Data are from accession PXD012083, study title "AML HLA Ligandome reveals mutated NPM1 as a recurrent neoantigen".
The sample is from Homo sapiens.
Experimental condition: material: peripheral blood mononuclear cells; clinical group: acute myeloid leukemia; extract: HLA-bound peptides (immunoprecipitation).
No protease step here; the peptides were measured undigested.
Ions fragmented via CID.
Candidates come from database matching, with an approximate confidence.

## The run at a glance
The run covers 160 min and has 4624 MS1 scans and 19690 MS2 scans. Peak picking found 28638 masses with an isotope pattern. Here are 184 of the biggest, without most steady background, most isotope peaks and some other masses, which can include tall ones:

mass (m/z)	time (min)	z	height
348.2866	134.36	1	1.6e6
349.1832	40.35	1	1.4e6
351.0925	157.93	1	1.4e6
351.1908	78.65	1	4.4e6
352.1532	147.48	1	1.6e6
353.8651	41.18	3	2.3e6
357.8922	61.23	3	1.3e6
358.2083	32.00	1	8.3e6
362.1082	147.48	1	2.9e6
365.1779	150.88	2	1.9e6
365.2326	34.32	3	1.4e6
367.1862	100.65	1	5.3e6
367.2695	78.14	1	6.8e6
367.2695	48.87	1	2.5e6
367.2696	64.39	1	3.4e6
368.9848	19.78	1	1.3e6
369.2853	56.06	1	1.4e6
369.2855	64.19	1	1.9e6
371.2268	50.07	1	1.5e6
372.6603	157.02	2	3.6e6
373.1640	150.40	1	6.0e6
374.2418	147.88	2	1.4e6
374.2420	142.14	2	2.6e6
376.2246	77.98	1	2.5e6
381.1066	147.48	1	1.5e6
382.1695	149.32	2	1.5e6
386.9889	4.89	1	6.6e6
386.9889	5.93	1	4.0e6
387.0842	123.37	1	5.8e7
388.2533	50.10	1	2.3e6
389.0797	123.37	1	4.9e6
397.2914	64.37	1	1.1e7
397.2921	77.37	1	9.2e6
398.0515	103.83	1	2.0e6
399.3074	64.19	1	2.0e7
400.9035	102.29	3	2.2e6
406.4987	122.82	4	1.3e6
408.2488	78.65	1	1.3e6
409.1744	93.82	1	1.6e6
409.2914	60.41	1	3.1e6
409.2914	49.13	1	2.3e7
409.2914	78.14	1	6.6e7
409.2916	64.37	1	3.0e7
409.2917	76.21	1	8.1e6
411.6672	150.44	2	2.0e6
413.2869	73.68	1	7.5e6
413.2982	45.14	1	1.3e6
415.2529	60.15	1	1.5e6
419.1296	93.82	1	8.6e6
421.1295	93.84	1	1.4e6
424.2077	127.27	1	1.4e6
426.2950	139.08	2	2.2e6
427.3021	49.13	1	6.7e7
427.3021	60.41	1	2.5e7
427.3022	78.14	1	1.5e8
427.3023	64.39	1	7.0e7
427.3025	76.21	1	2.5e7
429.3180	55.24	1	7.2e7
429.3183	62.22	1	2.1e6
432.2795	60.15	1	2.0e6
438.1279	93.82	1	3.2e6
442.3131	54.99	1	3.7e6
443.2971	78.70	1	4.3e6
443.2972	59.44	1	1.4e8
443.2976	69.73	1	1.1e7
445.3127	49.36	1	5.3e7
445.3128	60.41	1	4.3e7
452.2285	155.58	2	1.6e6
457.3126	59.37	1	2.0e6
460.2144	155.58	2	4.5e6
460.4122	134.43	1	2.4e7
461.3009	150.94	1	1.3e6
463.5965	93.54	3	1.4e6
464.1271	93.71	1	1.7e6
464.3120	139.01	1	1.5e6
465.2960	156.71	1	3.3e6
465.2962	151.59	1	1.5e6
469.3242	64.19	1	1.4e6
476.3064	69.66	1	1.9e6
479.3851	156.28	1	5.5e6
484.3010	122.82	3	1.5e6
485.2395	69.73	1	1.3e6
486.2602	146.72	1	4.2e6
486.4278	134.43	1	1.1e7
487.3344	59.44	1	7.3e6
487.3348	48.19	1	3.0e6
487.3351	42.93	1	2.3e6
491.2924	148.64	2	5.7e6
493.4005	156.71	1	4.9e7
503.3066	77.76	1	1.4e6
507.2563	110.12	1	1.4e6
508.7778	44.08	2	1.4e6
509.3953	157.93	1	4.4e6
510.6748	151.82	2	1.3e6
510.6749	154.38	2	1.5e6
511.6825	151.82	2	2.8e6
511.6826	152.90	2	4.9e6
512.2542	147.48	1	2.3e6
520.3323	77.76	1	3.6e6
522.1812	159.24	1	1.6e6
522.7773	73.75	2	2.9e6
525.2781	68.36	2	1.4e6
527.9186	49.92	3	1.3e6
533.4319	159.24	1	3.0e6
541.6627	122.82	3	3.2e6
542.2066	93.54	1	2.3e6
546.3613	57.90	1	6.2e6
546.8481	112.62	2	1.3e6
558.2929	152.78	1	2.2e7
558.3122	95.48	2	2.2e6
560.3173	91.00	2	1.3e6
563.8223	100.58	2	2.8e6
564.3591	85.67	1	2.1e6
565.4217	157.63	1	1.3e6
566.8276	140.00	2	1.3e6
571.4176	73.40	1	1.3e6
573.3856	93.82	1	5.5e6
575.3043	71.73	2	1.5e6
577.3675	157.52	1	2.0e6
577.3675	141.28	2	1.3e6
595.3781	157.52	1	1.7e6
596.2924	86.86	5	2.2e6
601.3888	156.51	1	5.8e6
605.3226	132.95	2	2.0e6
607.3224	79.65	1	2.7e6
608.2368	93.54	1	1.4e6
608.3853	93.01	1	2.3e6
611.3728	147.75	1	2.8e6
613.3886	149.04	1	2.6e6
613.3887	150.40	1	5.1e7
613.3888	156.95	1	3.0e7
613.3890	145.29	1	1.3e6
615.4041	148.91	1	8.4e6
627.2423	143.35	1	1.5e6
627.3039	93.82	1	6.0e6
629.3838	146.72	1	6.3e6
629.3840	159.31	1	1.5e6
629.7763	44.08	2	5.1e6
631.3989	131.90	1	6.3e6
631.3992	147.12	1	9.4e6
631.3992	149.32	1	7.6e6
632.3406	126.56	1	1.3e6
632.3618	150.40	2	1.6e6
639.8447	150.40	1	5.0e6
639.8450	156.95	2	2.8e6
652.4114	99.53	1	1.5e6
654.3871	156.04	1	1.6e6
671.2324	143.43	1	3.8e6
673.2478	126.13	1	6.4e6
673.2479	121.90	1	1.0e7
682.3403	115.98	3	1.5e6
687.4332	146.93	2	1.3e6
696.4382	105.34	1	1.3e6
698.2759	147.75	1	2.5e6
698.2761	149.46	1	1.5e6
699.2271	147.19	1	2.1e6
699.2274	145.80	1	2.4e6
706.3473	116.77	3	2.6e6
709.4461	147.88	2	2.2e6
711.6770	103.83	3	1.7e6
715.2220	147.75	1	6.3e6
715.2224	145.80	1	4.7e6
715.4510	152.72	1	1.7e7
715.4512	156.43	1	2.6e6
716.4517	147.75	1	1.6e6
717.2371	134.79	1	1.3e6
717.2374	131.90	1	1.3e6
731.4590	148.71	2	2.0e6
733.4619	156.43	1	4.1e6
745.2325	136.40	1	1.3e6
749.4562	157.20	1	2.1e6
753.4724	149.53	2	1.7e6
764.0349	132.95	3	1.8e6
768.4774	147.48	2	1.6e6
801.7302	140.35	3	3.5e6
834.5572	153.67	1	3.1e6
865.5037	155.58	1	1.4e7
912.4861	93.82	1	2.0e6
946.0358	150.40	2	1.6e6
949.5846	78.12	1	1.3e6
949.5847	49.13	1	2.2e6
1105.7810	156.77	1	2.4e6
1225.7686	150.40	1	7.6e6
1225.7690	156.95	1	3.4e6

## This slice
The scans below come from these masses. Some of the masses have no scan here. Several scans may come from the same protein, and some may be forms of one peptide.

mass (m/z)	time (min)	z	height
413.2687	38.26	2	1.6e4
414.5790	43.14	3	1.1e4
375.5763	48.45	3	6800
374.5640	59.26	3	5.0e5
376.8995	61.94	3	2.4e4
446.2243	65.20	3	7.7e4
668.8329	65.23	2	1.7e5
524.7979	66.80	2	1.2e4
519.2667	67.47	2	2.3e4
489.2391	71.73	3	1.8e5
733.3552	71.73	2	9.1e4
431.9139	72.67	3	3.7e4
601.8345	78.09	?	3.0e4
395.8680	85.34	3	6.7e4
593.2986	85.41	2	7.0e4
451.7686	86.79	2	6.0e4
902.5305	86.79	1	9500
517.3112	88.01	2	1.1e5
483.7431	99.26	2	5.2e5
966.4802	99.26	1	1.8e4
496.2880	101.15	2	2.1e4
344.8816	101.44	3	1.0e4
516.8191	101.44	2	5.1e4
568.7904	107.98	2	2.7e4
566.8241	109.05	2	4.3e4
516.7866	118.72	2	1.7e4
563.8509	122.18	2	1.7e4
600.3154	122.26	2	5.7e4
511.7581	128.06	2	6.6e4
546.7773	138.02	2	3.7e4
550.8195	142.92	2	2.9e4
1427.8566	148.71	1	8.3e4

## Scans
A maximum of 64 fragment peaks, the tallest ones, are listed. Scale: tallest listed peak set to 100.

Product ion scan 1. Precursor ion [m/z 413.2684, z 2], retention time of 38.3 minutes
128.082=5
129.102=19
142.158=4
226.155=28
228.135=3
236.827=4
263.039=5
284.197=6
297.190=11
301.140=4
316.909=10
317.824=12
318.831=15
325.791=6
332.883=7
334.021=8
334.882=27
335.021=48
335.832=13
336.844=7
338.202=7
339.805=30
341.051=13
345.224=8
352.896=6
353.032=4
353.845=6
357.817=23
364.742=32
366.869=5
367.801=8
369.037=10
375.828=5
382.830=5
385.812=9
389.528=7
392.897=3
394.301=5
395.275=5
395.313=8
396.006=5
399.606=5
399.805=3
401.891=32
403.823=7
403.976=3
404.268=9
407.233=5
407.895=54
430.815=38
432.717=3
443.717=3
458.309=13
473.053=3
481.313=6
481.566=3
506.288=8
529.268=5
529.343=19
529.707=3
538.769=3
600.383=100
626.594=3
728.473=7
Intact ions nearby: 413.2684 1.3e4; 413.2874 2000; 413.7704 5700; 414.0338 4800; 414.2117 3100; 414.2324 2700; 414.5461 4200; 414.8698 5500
ID: PKAAIVAR
Confidence in the match: 98%
From: Thioredoxin-interacting protein (TXNIP, Q9H3M7)
Fragment ions:
ion	m/z
b2	226.155
int AIV	284.197
b3	297.190
y3	345.224
y7++	364.742
precursor-H2O++	404.268
y4	458.309
b5	481.313
y5	529.343
y6	600.383
y7	728.473

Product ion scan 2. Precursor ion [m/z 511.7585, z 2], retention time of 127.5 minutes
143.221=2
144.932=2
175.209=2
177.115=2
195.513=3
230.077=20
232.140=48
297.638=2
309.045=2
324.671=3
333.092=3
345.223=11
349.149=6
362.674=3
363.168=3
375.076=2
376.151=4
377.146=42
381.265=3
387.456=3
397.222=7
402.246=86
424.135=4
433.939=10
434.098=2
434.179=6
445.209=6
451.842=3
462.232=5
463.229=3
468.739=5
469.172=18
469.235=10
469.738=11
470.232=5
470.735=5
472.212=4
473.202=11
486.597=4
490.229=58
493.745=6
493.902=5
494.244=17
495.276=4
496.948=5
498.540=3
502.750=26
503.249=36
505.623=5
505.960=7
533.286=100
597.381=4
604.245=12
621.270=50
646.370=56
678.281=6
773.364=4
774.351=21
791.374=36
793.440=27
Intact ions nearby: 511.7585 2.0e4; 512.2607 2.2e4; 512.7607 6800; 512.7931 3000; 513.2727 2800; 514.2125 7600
ID: DNFLMGIGR
Confidence in the match: 99%
From: Casein kinase I isoform alpha (CSNK1A1, P48729)
Fragment ions:
ion	m/z
b2	230.077
y2	232.140
y3	345.223
a3	349.149
b3	377.146
y7++	397.222
y4	402.246
a4	462.232
b4-NH3	473.202
b4	490.229
precursor-H2O++	502.750
precursor-NH3++	503.249
y5	533.286
b5-NH3	604.245
b5	621.270
y6	646.370
b7-H2O	773.364
b7-NH3	774.351
b7	791.374
y7	793.440

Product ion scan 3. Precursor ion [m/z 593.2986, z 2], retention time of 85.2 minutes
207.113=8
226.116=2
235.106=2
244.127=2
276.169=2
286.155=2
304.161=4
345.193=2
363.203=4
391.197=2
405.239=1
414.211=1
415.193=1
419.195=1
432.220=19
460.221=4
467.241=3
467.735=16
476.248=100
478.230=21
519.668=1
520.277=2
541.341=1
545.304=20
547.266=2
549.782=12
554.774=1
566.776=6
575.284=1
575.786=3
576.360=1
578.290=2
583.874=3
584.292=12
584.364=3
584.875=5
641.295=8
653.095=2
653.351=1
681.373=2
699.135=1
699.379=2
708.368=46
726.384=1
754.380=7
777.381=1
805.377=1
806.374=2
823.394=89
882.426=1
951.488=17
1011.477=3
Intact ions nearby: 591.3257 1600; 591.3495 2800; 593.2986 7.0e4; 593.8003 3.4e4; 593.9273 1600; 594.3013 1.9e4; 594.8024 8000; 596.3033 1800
ID: SFKDYIQER
Confidence in the match: 99%
From: Protein C-ets-2 (ETS2, P15036)
Fragment ions:
ion	m/z
a2	207.113
b2	235.106
int KD	244.127
int FK	276.169
y2-H2O	286.155
y2	304.161
b3-H2O	345.193
b3	363.203
int FKD	391.197
y3-H2O	414.211
y3-NH3	415.193
y3	432.220
b4-H2O	460.221
y7-H2O++	467.241
y7-NH3++	467.735
y7++	476.248
b4	478.230
int KDYI	520.277
y4	545.304
y8++	549.782
precursor-H2O++	584.292
b5	641.295
y5	708.368
a6	726.384
b6	754.380
y6-H2O	805.377
y6-NH3	806.374
y6	823.394
y7	951.488
b8	1011.477

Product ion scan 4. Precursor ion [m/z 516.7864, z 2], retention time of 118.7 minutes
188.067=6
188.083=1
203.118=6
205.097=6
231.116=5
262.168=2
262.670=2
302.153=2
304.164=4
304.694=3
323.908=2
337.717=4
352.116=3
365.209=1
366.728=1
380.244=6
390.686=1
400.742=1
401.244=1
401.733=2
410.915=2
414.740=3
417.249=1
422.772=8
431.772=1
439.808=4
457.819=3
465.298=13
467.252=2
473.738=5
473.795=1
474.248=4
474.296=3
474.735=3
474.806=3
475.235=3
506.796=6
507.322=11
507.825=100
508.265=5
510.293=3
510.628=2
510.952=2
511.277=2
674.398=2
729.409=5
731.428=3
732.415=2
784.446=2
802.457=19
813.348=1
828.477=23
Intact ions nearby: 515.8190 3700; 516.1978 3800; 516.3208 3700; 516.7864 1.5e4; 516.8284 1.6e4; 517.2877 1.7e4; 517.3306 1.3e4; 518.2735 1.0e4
ID: RVAM[Oxidation]AALVW
Confidence in the match: 99%
From: Solute carrier family 35 member E4 (SLC35E4, Q6ICL7)
Fragment ions:
ion	m/z
y1	205.097
y2	304.164
b7++	365.209
b8++	414.740
y3	417.249
b4	474.248
b7	729.409
b8	828.477

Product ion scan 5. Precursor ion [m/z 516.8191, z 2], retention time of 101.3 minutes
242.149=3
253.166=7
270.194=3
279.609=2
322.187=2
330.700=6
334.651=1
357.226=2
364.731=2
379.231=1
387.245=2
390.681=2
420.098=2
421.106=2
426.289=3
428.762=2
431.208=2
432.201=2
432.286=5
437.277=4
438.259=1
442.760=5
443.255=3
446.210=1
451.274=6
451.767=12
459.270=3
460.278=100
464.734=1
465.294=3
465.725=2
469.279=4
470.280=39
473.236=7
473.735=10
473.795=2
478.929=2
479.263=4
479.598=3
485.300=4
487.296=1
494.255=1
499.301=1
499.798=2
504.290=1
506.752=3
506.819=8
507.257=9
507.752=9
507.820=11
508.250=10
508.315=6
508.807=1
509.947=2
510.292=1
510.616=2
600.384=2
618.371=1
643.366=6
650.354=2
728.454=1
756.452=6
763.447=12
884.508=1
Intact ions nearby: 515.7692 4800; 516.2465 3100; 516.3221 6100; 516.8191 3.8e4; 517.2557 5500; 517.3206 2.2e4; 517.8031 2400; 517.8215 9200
ID: IRYARIQL
Confidence in the match: 99%
From: Lysine-specific demethylase 9 (RSBN1, Q5VWQ0) (or a close relative)
Fragment ions:
ion	m/z
y2-H2O	242.149
b2-NH3	253.166
b2	270.194
b5-NH3++	322.187
b5++	330.700
b6++	387.245
b7-NH3++	442.760
b7++	451.274
y7-NH3++	451.767
y7++	460.278
b4	504.290
precursor-H2O++	507.820
precursor-NH3++	508.315
y5	600.384
b5-NH3	643.366
b6-NH3	756.452
y6	763.447
b7-NH3	884.508

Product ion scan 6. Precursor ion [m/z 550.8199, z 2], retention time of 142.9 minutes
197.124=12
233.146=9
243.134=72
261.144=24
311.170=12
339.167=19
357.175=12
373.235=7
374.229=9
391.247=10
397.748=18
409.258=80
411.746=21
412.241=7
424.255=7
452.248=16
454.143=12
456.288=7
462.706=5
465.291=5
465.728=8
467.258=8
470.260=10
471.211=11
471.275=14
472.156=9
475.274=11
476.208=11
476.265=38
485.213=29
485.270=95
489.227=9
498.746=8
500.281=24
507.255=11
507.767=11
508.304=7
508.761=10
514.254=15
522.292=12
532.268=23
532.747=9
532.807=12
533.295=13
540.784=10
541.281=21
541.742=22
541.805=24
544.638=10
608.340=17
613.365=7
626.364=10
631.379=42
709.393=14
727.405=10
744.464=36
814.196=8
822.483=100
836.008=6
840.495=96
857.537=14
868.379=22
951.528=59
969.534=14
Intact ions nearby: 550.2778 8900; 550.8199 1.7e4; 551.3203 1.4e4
ID: ENLLRTIEL
Confidence in the match: 99%
From: Inositol-3-phosphate synthase 1 (ISYNA1, Q9NPH2)
Fragment ions:
ion	m/z
y2-H2O	243.134
y2	261.144
b3-H2O	339.167
b3	357.175
y3	374.229
b7-H2O++	411.746
b7-NH3++	412.241
b4-H2O	452.248
b4	470.260
y4	475.274
b8-H2O++	476.265
b8++	485.270
int RTIE	500.281
precursor-H2O++	541.805
b5-H2O	608.340
y5-H2O	613.365
b5	626.364
y5	631.379
b6-H2O	709.393
b6	727.405
y6	744.464
b7-H2O	822.483
b7	840.495
y7	857.537
b8-H2O	951.528
b8	969.534

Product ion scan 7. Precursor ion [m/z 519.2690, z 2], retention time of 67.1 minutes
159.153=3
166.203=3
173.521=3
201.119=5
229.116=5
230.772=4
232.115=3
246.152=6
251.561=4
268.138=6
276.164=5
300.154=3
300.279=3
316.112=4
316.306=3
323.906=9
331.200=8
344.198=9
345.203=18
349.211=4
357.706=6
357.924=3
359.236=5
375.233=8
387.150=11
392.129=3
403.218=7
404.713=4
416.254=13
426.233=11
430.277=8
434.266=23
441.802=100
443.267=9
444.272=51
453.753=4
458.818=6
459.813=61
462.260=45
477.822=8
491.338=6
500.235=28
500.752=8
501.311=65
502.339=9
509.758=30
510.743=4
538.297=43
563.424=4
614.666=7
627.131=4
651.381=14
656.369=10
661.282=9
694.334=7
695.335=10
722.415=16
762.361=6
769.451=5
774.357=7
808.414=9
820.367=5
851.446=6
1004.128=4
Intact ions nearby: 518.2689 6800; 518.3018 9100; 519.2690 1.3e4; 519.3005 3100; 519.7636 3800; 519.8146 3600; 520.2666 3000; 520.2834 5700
ID: DAEAIYVTR
Confidence in the match: 99%
From: Nucleoporin Nup43 (NUP43, Q8NFH3)
Fragment ions:
ion	m/z
y2	276.164
b3	316.112
y3	375.233
b4	387.150
y7++	426.233
b5	500.235
precursor-NH3++	510.743
y4	538.297
y5	651.381
y6	722.415
b7	762.361
y7	851.446

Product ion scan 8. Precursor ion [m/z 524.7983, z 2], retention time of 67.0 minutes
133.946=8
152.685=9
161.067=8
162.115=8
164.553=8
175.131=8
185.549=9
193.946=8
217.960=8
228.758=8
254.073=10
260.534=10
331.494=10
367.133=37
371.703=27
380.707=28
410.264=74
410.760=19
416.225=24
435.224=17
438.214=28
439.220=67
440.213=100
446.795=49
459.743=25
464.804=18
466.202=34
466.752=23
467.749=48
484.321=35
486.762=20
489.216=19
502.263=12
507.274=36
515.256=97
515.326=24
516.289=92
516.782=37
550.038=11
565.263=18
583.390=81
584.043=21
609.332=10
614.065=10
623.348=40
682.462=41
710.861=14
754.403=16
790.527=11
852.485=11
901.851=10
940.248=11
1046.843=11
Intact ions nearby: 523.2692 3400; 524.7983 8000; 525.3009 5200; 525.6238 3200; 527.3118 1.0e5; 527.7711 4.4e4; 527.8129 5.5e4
ID: DNHVVPVLR
Confidence in the match: 99%
From: Major vault protein (MVP, Q14764)
Fragment ions:
ion	m/z
b3	367.133
y7++	410.264
b4	466.202
y4	484.321
precursor-NH3++	516.289
b5	565.263
y5	583.390
y6	682.462

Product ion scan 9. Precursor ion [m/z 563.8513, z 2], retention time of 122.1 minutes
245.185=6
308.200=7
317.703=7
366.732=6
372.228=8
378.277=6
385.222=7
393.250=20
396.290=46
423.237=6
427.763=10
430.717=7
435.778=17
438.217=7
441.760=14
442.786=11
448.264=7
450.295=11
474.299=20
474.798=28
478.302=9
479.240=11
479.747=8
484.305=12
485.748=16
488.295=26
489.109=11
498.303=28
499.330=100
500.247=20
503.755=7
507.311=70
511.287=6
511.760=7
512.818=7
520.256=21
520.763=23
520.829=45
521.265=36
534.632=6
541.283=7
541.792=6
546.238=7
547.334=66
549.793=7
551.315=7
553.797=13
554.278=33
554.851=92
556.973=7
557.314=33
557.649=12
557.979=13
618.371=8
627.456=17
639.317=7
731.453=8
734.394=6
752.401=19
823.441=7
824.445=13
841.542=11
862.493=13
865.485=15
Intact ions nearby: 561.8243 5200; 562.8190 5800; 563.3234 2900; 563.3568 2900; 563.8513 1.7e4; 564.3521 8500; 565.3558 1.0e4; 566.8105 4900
ID: ERVDRIILL
Confidence in the match: 99%
From: EH domain-containing protein 3 (EHD3, Q9NZN3) (or a close relative)
Fragment ions:
ion	m/z
y2	245.185
b3	385.222
b7++	441.760
b8++	498.303
y8++	499.330
b4	500.247
precursor-H2O++	554.851
y5	627.456
b5-NH3	639.317
b6-NH3	752.401
y7	841.542
b7-NH3	865.485

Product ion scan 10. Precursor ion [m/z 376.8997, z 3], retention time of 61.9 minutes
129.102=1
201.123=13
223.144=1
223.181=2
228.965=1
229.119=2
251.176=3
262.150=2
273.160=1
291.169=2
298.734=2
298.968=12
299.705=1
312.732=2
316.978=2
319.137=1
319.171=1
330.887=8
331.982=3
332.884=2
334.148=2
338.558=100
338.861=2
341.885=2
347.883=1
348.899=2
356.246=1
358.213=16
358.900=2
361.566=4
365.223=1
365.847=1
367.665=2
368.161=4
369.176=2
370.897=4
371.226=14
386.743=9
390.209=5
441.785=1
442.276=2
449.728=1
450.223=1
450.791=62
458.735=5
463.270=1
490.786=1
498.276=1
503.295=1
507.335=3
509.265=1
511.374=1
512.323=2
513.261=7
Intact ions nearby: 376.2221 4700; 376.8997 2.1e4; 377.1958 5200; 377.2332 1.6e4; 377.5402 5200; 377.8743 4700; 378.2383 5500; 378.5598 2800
ID: DIKRIIQSR
Confidence in the match: 99%
From: Structural maintenance of chromosomes protein 1A (SMC1A, Q14683)
Fragment ions:
ion	m/z
a2	201.123
b2	229.119
y2	262.150
y8+++	338.558
precursor-H2O+++	370.897
precursor-NH3+++	371.226
y6++	386.743
y3	390.209
y7-H2O++	441.785
y7-NH3++	442.276
y7++	450.791
y4	503.295
y8++	507.335
int IKRI	511.374

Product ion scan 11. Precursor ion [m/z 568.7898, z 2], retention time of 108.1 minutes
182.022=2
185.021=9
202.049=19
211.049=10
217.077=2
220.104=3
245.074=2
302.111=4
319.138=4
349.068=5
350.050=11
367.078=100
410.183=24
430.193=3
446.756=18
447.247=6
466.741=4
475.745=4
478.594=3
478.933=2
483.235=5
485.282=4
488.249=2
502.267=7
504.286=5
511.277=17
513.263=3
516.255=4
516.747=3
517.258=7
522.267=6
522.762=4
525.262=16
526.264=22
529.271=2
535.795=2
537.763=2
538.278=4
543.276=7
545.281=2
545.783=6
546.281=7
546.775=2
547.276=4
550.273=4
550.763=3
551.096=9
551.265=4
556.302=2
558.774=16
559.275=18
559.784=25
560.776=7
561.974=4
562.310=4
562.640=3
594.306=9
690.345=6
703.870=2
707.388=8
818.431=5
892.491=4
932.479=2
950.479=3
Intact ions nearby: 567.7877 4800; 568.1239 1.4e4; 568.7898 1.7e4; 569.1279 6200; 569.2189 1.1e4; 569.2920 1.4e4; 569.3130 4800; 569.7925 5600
ID: DEGKIFKNW
Confidence in the match: 99%
From: M-phase phosphoprotein 9 (MPHOSPH9, Q99550)
Fragment ions:
ion	m/z
b2	245.074
y2-NH3	302.111
y2	319.138
b4	430.193
y7++	446.756
b8++	466.741
y8-H2O++	502.267
y8++	511.277
b5-H2O	525.262
b5	543.276
precursor-H2O++	559.784
y4	594.306
b6	690.345
y5	707.388
b7	818.431
y7	892.491
b8	932.479

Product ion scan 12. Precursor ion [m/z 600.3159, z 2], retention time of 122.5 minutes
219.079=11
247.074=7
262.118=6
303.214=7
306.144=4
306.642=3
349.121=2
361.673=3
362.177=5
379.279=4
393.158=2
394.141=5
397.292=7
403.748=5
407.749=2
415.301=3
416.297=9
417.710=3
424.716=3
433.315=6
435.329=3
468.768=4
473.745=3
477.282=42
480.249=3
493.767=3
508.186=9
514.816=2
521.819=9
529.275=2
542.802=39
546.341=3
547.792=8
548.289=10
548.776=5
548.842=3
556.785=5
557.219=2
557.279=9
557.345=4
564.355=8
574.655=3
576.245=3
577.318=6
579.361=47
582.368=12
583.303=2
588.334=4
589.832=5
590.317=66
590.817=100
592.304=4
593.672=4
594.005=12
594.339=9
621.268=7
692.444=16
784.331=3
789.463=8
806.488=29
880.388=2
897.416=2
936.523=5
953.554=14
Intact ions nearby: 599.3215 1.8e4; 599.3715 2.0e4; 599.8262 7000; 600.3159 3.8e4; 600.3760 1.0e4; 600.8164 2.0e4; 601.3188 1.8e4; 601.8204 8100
ID: DMFNIYIKR
Confidence in the match: 99%
From: Pre-mRNA-splicing factor SYF1 (XAB2, Q9HCS7)
Fragment ions:
ion	m/z
a2	219.079
b2	247.074
int FN	262.118
y2	303.214
int MFN	393.158
b3	394.141
y6++	403.748
y3	416.297
y7-NH3++	468.768
y7++	477.282
b4	508.186
y8++	542.802
y4	579.361
b5	621.268
y5	692.444
b6	784.331
y6-NH3	789.463
y6	806.488
b7-NH3	880.388
b7	897.416
y7-NH3	936.523
y7	953.554

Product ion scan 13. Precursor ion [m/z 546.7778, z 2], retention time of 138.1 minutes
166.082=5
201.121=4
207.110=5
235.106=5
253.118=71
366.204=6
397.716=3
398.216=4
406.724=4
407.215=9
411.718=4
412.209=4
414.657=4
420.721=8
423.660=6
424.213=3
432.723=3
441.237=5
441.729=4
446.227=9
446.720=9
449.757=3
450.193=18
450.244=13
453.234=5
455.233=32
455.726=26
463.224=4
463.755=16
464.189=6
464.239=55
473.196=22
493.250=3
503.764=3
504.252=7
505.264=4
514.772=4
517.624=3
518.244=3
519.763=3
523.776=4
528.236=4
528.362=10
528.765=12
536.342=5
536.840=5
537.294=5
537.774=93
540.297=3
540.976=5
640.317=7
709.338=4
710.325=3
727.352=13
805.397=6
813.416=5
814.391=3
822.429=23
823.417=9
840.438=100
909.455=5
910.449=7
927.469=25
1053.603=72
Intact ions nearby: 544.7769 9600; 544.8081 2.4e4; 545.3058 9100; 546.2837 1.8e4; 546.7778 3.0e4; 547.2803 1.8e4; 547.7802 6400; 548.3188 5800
ID: QLHNFSISF
Confidence in the match: 99%
From: TSC22 domain family protein 3 (TSC22D3, Q99576)
Fragment ions:
ion	m/z
int SI	201.121
y2-H2O	235.106
y2	253.118
y3	366.204
b7-H2O++	411.718
b7-NH3++	412.209
b7++	420.721
y4	453.234
b8-H2O++	455.233
b8-NH3++	455.726
b8++	464.239
b4	493.250
precursor-H2O++	537.774
b5	640.317
b6-H2O	709.338
b6-NH3	710.325
b6	727.352
b7-H2O	822.429
b7-NH3	823.417
b7	840.438
b8-H2O	909.455
b8-NH3	910.449
b8	927.469

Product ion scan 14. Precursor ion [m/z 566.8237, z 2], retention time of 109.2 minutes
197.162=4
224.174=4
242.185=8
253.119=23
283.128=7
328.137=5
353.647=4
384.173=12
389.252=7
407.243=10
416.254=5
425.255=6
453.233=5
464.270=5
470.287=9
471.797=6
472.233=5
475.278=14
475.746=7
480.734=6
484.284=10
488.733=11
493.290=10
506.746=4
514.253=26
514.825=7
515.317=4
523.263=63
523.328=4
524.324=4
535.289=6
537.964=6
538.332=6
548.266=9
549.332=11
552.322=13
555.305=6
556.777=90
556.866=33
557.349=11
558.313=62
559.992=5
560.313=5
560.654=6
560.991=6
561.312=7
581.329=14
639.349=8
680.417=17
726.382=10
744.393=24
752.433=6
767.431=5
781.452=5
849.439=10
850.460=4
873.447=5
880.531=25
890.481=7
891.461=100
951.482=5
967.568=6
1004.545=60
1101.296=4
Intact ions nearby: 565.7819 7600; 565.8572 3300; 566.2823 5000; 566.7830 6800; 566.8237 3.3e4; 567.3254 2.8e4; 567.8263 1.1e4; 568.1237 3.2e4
ID: KIFYKTVSF
Confidence in the match: 99%
From: TELO2-interacting protein 1 homolog (TTI1, O43156)
Fragment ions:
ion	m/z
b2-H2O	224.174
b2	242.185
y2	253.119
b3	389.252
y4	453.233
b8-H2O++	475.278
b8++	484.284
a4	524.324
b4-NH3	535.289
b4	552.322
precursor-NH3++	558.313
y5	581.329
b5	680.417
y6-H2O	726.382
y6	744.393
b6	781.452
y7-H2O	873.447
b7	880.531
y7	891.461
b8	967.568
y8	1004.545

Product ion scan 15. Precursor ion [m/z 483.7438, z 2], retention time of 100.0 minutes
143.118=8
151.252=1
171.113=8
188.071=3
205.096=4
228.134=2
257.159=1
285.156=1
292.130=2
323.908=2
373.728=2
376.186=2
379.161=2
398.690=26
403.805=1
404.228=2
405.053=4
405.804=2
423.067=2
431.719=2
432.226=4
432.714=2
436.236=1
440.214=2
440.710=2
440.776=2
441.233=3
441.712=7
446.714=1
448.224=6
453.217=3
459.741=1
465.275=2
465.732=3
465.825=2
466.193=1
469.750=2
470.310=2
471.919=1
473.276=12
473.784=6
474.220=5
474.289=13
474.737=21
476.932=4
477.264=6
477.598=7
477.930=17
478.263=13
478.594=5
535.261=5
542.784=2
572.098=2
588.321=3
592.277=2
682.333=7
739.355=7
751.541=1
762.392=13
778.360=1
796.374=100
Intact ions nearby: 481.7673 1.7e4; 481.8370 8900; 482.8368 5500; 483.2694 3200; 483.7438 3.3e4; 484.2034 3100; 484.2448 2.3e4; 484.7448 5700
ID: AVGGFRSSW
Confidence in the match: 99%
From: Protein spinster homolog 3 (SPNS3, Q6ZMD2)
Fragment ions:
ion	m/z
a2	143.118
b2	171.113
y1	205.096
b3	228.134
a4	257.159
b4	285.156
y2	292.130
y3	379.161
y7++	398.690
a5	404.228
b5	432.226
y8++	448.224
precursor-H2O++	474.737
y4	535.261
b6	588.321
y5	682.333
y6	739.355
b8	762.392
y7-H2O	778.360
y7	796.374

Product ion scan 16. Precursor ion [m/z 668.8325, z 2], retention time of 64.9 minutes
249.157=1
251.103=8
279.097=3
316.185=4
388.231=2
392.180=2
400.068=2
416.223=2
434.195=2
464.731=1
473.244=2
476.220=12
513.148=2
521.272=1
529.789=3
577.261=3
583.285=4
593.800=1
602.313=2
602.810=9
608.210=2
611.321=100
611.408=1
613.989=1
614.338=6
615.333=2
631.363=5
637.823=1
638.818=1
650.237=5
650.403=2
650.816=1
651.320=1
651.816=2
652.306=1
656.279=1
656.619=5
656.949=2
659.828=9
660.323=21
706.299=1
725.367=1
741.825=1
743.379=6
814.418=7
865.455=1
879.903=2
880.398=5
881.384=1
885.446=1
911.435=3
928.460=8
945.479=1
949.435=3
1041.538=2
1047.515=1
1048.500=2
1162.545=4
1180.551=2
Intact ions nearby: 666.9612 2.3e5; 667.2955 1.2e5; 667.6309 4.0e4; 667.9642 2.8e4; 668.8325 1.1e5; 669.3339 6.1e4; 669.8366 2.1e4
ID: DYLNAESRVNR
Confidence in the match: 99%
From: Septin-7 (SEPTIN7, Q16181)
Fragment ions:
ion	m/z
a2	251.103
b2	279.097
y5++	316.185
y3	388.231
b3	392.180
y7++	416.223
y8-NH3++	464.731
y8++	473.244
y9-NH3++	521.272
y9++	529.789
b5	577.261
y10-H2O++	602.313
y10-NH3++	602.810
y10++	611.321
y5-NH3	614.338
y5	631.363
precursor-H2O++	659.828
precursor-NH3++	660.323
b6	706.299
y6-NH3	743.379
y7-NH3	814.418
y8-NH3	928.460
y8	945.479
b8	949.435
y9-NH3	1041.538
b9	1048.500
b10	1162.545

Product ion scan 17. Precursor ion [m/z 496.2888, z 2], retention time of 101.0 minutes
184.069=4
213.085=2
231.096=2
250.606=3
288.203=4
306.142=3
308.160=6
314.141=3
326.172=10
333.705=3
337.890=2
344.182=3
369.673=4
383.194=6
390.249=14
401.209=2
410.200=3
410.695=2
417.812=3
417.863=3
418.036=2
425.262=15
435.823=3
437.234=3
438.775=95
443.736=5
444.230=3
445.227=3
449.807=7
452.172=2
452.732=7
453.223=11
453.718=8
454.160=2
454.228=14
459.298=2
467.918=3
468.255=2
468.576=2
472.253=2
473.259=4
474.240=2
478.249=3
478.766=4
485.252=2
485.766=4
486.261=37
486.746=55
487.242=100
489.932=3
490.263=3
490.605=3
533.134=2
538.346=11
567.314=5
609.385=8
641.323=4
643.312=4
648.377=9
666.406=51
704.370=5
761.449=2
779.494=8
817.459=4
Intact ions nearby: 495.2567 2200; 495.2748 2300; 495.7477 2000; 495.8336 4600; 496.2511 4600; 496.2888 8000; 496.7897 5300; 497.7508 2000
ID: DPLGAIHLR
Confidence in the match: 99%
From: Pleckstrin (PLEK, P08567)
Fragment ions:
ion	m/z
b2	213.085
y2	288.203
b3-H2O	308.160
b3	326.172
y6++	333.705
b4	383.194
y7++	390.249
y3	425.262
y8++	438.775
b5	454.228
y4	538.346
b6	567.314
y5	609.385
y6	666.406
b7	704.370
y7	779.494
b8	817.459

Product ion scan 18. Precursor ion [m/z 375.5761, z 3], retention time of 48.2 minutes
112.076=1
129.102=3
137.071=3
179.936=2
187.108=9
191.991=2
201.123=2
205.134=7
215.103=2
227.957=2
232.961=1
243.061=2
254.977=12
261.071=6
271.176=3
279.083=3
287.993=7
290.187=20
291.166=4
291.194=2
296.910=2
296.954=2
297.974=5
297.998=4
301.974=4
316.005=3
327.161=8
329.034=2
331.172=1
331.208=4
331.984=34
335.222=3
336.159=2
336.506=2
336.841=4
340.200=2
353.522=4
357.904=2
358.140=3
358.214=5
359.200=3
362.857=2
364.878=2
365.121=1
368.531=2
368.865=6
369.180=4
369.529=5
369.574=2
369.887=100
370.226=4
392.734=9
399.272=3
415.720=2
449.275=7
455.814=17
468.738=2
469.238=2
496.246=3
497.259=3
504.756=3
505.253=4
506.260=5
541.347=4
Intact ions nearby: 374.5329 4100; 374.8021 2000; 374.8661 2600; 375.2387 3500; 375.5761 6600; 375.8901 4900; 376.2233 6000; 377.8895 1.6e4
ID: DVLKKPIVGR
Confidence in the match: 85%
From: Zinc phosphodiesterase ELAC protein 1 (ELAC1, Q9H777)
Fragment ions:
ion	m/z
a2	187.108
b2	215.103
y5++	271.176
y3	331.208
y6++	335.222
precursor-H2O+++	369.574
y7++	399.272
y8++	455.814
y5	541.347

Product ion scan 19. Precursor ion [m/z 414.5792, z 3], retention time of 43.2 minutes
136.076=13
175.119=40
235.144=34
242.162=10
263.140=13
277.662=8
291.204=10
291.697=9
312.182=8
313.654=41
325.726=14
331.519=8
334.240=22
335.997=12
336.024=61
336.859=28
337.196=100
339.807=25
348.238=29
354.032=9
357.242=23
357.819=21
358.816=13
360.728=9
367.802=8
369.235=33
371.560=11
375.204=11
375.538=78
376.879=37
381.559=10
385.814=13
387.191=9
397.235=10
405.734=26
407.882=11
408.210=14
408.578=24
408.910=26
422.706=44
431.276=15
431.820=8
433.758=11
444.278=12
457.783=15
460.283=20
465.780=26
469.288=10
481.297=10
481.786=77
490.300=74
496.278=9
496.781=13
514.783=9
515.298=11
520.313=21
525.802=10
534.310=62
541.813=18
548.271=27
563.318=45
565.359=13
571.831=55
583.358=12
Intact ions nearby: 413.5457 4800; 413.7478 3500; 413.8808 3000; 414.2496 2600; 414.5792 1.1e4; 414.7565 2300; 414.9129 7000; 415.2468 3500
ID: VYIERLRHR
Confidence in the match: 99%
From: Protein CNPPD1 (CNPPD1, Q9BV87)
Fragment ions:
ion	m/z
imm(Y)	136.076
y1	175.119
a2	235.144
b2	263.140
y2	312.182
y5++	369.235
y8+++	381.559
precursor-H2O+++	408.578
precursor-H2O+++ M+1	408.910
y6++	433.758
b7++	465.780
y7-H2O++	481.297
y7-NH3++	481.786
y7++	490.300
b8-NH3++	525.802
b8++	534.310
y8-NH3++	563.318
y8++	571.831

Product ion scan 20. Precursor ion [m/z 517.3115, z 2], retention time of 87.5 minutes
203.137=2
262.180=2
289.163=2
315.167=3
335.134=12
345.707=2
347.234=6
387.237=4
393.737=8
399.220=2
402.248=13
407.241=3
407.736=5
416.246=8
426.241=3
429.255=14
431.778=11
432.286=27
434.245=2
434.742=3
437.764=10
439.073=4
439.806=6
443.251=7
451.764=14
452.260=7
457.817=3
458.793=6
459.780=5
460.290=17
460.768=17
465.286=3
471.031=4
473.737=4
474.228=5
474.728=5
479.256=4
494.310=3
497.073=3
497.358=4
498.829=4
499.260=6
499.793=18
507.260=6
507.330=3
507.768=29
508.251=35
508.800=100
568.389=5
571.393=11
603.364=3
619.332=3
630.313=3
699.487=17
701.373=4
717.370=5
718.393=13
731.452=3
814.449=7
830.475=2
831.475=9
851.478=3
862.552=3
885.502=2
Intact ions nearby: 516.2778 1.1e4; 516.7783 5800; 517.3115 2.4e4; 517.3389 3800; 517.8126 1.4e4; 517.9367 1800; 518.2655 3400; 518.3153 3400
ID: NGYKRVLAL
Confidence in the match: 99%
From: Putative ribosomal protein uL10-like (RPLP0P6, Q8NHW5) (or a close relative)
Fragment ions:
ion	m/z
y2	203.137
b3	335.134
b7-H2O++	407.241
b7-NH3++	407.736
b7++	416.246
y7++	431.778
b8-NH3++	443.251
b8++	451.764
y8++	460.290
int KRVL	497.358
precursor-NH3++	508.800
y5	571.393
b5	619.332
y6	699.487
b6-NH3	701.373
b6	718.393
b7-NH3	814.449
b7	831.475
y7	862.552
b8-NH3	885.502
Likely also present: NSLDTVLNR [z=2] - y2 289.163, b3 315.167, y3 402.248, b6 630.313, y7 830.475

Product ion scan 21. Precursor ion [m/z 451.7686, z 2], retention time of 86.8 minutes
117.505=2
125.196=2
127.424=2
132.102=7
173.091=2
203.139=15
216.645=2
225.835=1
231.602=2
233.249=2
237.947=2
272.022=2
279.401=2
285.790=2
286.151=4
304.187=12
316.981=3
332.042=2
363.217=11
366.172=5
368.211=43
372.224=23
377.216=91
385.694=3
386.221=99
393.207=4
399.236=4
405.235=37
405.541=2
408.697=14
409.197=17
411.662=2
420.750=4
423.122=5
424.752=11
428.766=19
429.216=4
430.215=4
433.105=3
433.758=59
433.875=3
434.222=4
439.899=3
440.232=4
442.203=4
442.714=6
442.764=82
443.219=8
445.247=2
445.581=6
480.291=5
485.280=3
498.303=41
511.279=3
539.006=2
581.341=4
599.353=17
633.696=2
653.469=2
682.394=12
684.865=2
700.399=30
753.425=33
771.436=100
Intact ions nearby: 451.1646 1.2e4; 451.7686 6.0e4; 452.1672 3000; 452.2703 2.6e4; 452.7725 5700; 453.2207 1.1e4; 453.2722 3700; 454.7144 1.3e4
ID: ERLVTTAL
Confidence in the match: 99%
From: Cell cycle progression protein 1 (CCPG1, Q9ULG6)
Fragment ions:
ion	m/z
y1	132.102
int TA	173.091
y2	203.139
b2	286.151
y3	304.187
b7-H2O++	377.216
b7++	386.221
b3	399.236
y4	405.235
precursor-H2O++	442.764
b4-H2O	480.291
b4	498.303
b5-H2O	581.341
b5	599.353
b6-H2O	682.394
b6	700.399
b7-H2O	753.425
b7	771.436

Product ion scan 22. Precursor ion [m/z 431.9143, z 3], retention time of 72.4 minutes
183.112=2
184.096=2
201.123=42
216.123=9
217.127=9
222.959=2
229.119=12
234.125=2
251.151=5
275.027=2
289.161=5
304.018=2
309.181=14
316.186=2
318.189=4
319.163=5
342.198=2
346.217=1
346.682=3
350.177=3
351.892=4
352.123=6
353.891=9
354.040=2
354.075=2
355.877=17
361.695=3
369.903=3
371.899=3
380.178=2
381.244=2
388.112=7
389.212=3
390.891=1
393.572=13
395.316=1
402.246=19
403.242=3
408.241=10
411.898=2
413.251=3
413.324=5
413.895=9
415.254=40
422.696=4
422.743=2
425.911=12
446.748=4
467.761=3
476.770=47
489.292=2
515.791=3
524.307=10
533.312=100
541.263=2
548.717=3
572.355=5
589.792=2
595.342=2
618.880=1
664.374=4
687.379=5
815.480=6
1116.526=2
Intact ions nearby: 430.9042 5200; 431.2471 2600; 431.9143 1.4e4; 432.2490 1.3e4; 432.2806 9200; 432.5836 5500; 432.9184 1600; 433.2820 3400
ID: DILHKDGIINR
Confidence in the match: 99%
From: Bifunctional coenzyme A synthase (COASY, Q13057)
Fragment ions:
ion	m/z
a2	201.123
b2	229.119
int LH	251.151
y2	289.161
b3	342.198
y9+++	355.877
b6++	361.695
y10+++	393.572
y3	402.246
y7++	408.241
precursor-H2O+++	425.911
b8++	446.748
y8-H2O++	467.761
y8++	476.770
y9-H2O++	524.307
y9++	533.312
y5	572.355
y6	687.379
y7	815.480

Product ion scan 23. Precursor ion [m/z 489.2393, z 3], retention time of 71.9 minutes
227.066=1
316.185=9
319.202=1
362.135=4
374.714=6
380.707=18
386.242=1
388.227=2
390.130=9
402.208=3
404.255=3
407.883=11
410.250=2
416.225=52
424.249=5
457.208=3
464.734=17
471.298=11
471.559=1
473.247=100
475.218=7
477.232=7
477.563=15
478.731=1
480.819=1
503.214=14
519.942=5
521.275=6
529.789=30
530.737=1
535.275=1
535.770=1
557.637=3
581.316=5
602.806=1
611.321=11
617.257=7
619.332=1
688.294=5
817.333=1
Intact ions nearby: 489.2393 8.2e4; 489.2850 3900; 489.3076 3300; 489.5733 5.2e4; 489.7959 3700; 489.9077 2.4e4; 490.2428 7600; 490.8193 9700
Relative to scan 16, this peptide measures about 129.05 Da heavier. Recurring here: that scan's y3, y5++, y7++, y8++, y9++ and y10++.
ID: EDYLNAESRVNR
Confidence in the match: 99%
From: Septin-7 (SEPTIN7, Q16181)
Fragment ions:
ion	m/z
b2-H2O	227.066
y5++	316.185
y6++	380.707
y3	388.227
b3-H2O	390.130
y10+++	407.883
y7++	416.225
y8-NH3++	464.734
y8++	473.247
b4-H2O	503.214
y9-NH3++	521.275
y9++	529.789
b9-H2O++	530.737
y10-NH3++	602.806
y10++	611.321
b5-H2O	617.257
b6-H2O	688.294
b7-H2O	817.333

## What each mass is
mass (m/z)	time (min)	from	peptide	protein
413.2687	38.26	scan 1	PKAAIVAR	TXNIP
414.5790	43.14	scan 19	VYIERLRHR	CNPPD1
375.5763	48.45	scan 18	DVLKKPIVGR	ELAC1
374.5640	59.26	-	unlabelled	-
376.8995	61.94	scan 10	DIKRIIQSR	SMC1A
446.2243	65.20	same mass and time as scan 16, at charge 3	DYLNAESRVNR	SEPTIN7
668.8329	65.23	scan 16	DYLNAESRVNR	SEPTIN7
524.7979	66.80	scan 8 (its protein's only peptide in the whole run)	DNHVVPVLR	MVP (rests on one peptide)
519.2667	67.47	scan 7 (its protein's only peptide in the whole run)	DAEAIYVTR	NUP43 (rests on one peptide)
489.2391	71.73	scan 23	EDYLNAESRVNR	SEPTIN7
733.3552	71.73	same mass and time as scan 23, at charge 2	EDYLNAESRVNR	SEPTIN7
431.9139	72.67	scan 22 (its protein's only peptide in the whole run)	DILHKDGIINR	COASY (rests on one peptide)
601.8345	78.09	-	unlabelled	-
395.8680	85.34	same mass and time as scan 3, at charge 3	SFKDYIQER	ETS2
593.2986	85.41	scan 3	SFKDYIQER	ETS2
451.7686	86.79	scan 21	ERLVTTAL	CCPG1
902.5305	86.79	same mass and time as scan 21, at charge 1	ERLVTTAL	CCPG1
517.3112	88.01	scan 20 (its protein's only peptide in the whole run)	NGYKRVLAL	RPLP0P6 (or a close relative) (rests on one peptide)
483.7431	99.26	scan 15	AVGGFRSSW	SPNS3
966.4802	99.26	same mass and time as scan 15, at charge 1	AVGGFRSSW	SPNS3
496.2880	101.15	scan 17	DPLGAIHLR	PLEK
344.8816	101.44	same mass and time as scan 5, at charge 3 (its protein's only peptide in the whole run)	IRYARIQL	RSBN1 (or a close relative) (rests on one peptide)
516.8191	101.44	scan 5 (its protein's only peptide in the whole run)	IRYARIQL	RSBN1 (or a close relative) (rests on one peptide)
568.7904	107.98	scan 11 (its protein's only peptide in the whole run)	DEGKIFKNW	MPHOSPH9 (rests on one peptide)
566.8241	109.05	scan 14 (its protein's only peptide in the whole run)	KIFYKTVSF	TTI1 (rests on one peptide)
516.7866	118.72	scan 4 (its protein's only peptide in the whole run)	RVAM[Oxidation]AALVW	SLC35E4 (rests on one peptide)
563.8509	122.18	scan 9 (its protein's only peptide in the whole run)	ERVDRIILL	EHD3 (or a close relative) (rests on one peptide)
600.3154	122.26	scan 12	DMFNIYIKR	XAB2
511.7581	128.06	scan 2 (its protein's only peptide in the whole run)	DNFLMGIGR	CSNK1A1 (rests on one peptide)
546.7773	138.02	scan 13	QLHNFSISF	TSC22D3
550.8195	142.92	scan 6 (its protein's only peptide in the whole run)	ENLLRTIEL	ISYNA1 (rests on one peptide)
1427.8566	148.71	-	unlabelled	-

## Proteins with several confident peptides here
- Scans 16 and 23: 2 peptides of Septin-7 (SEPTIN7, Q16181). These scans cover residues 139-150 of its 437 residues.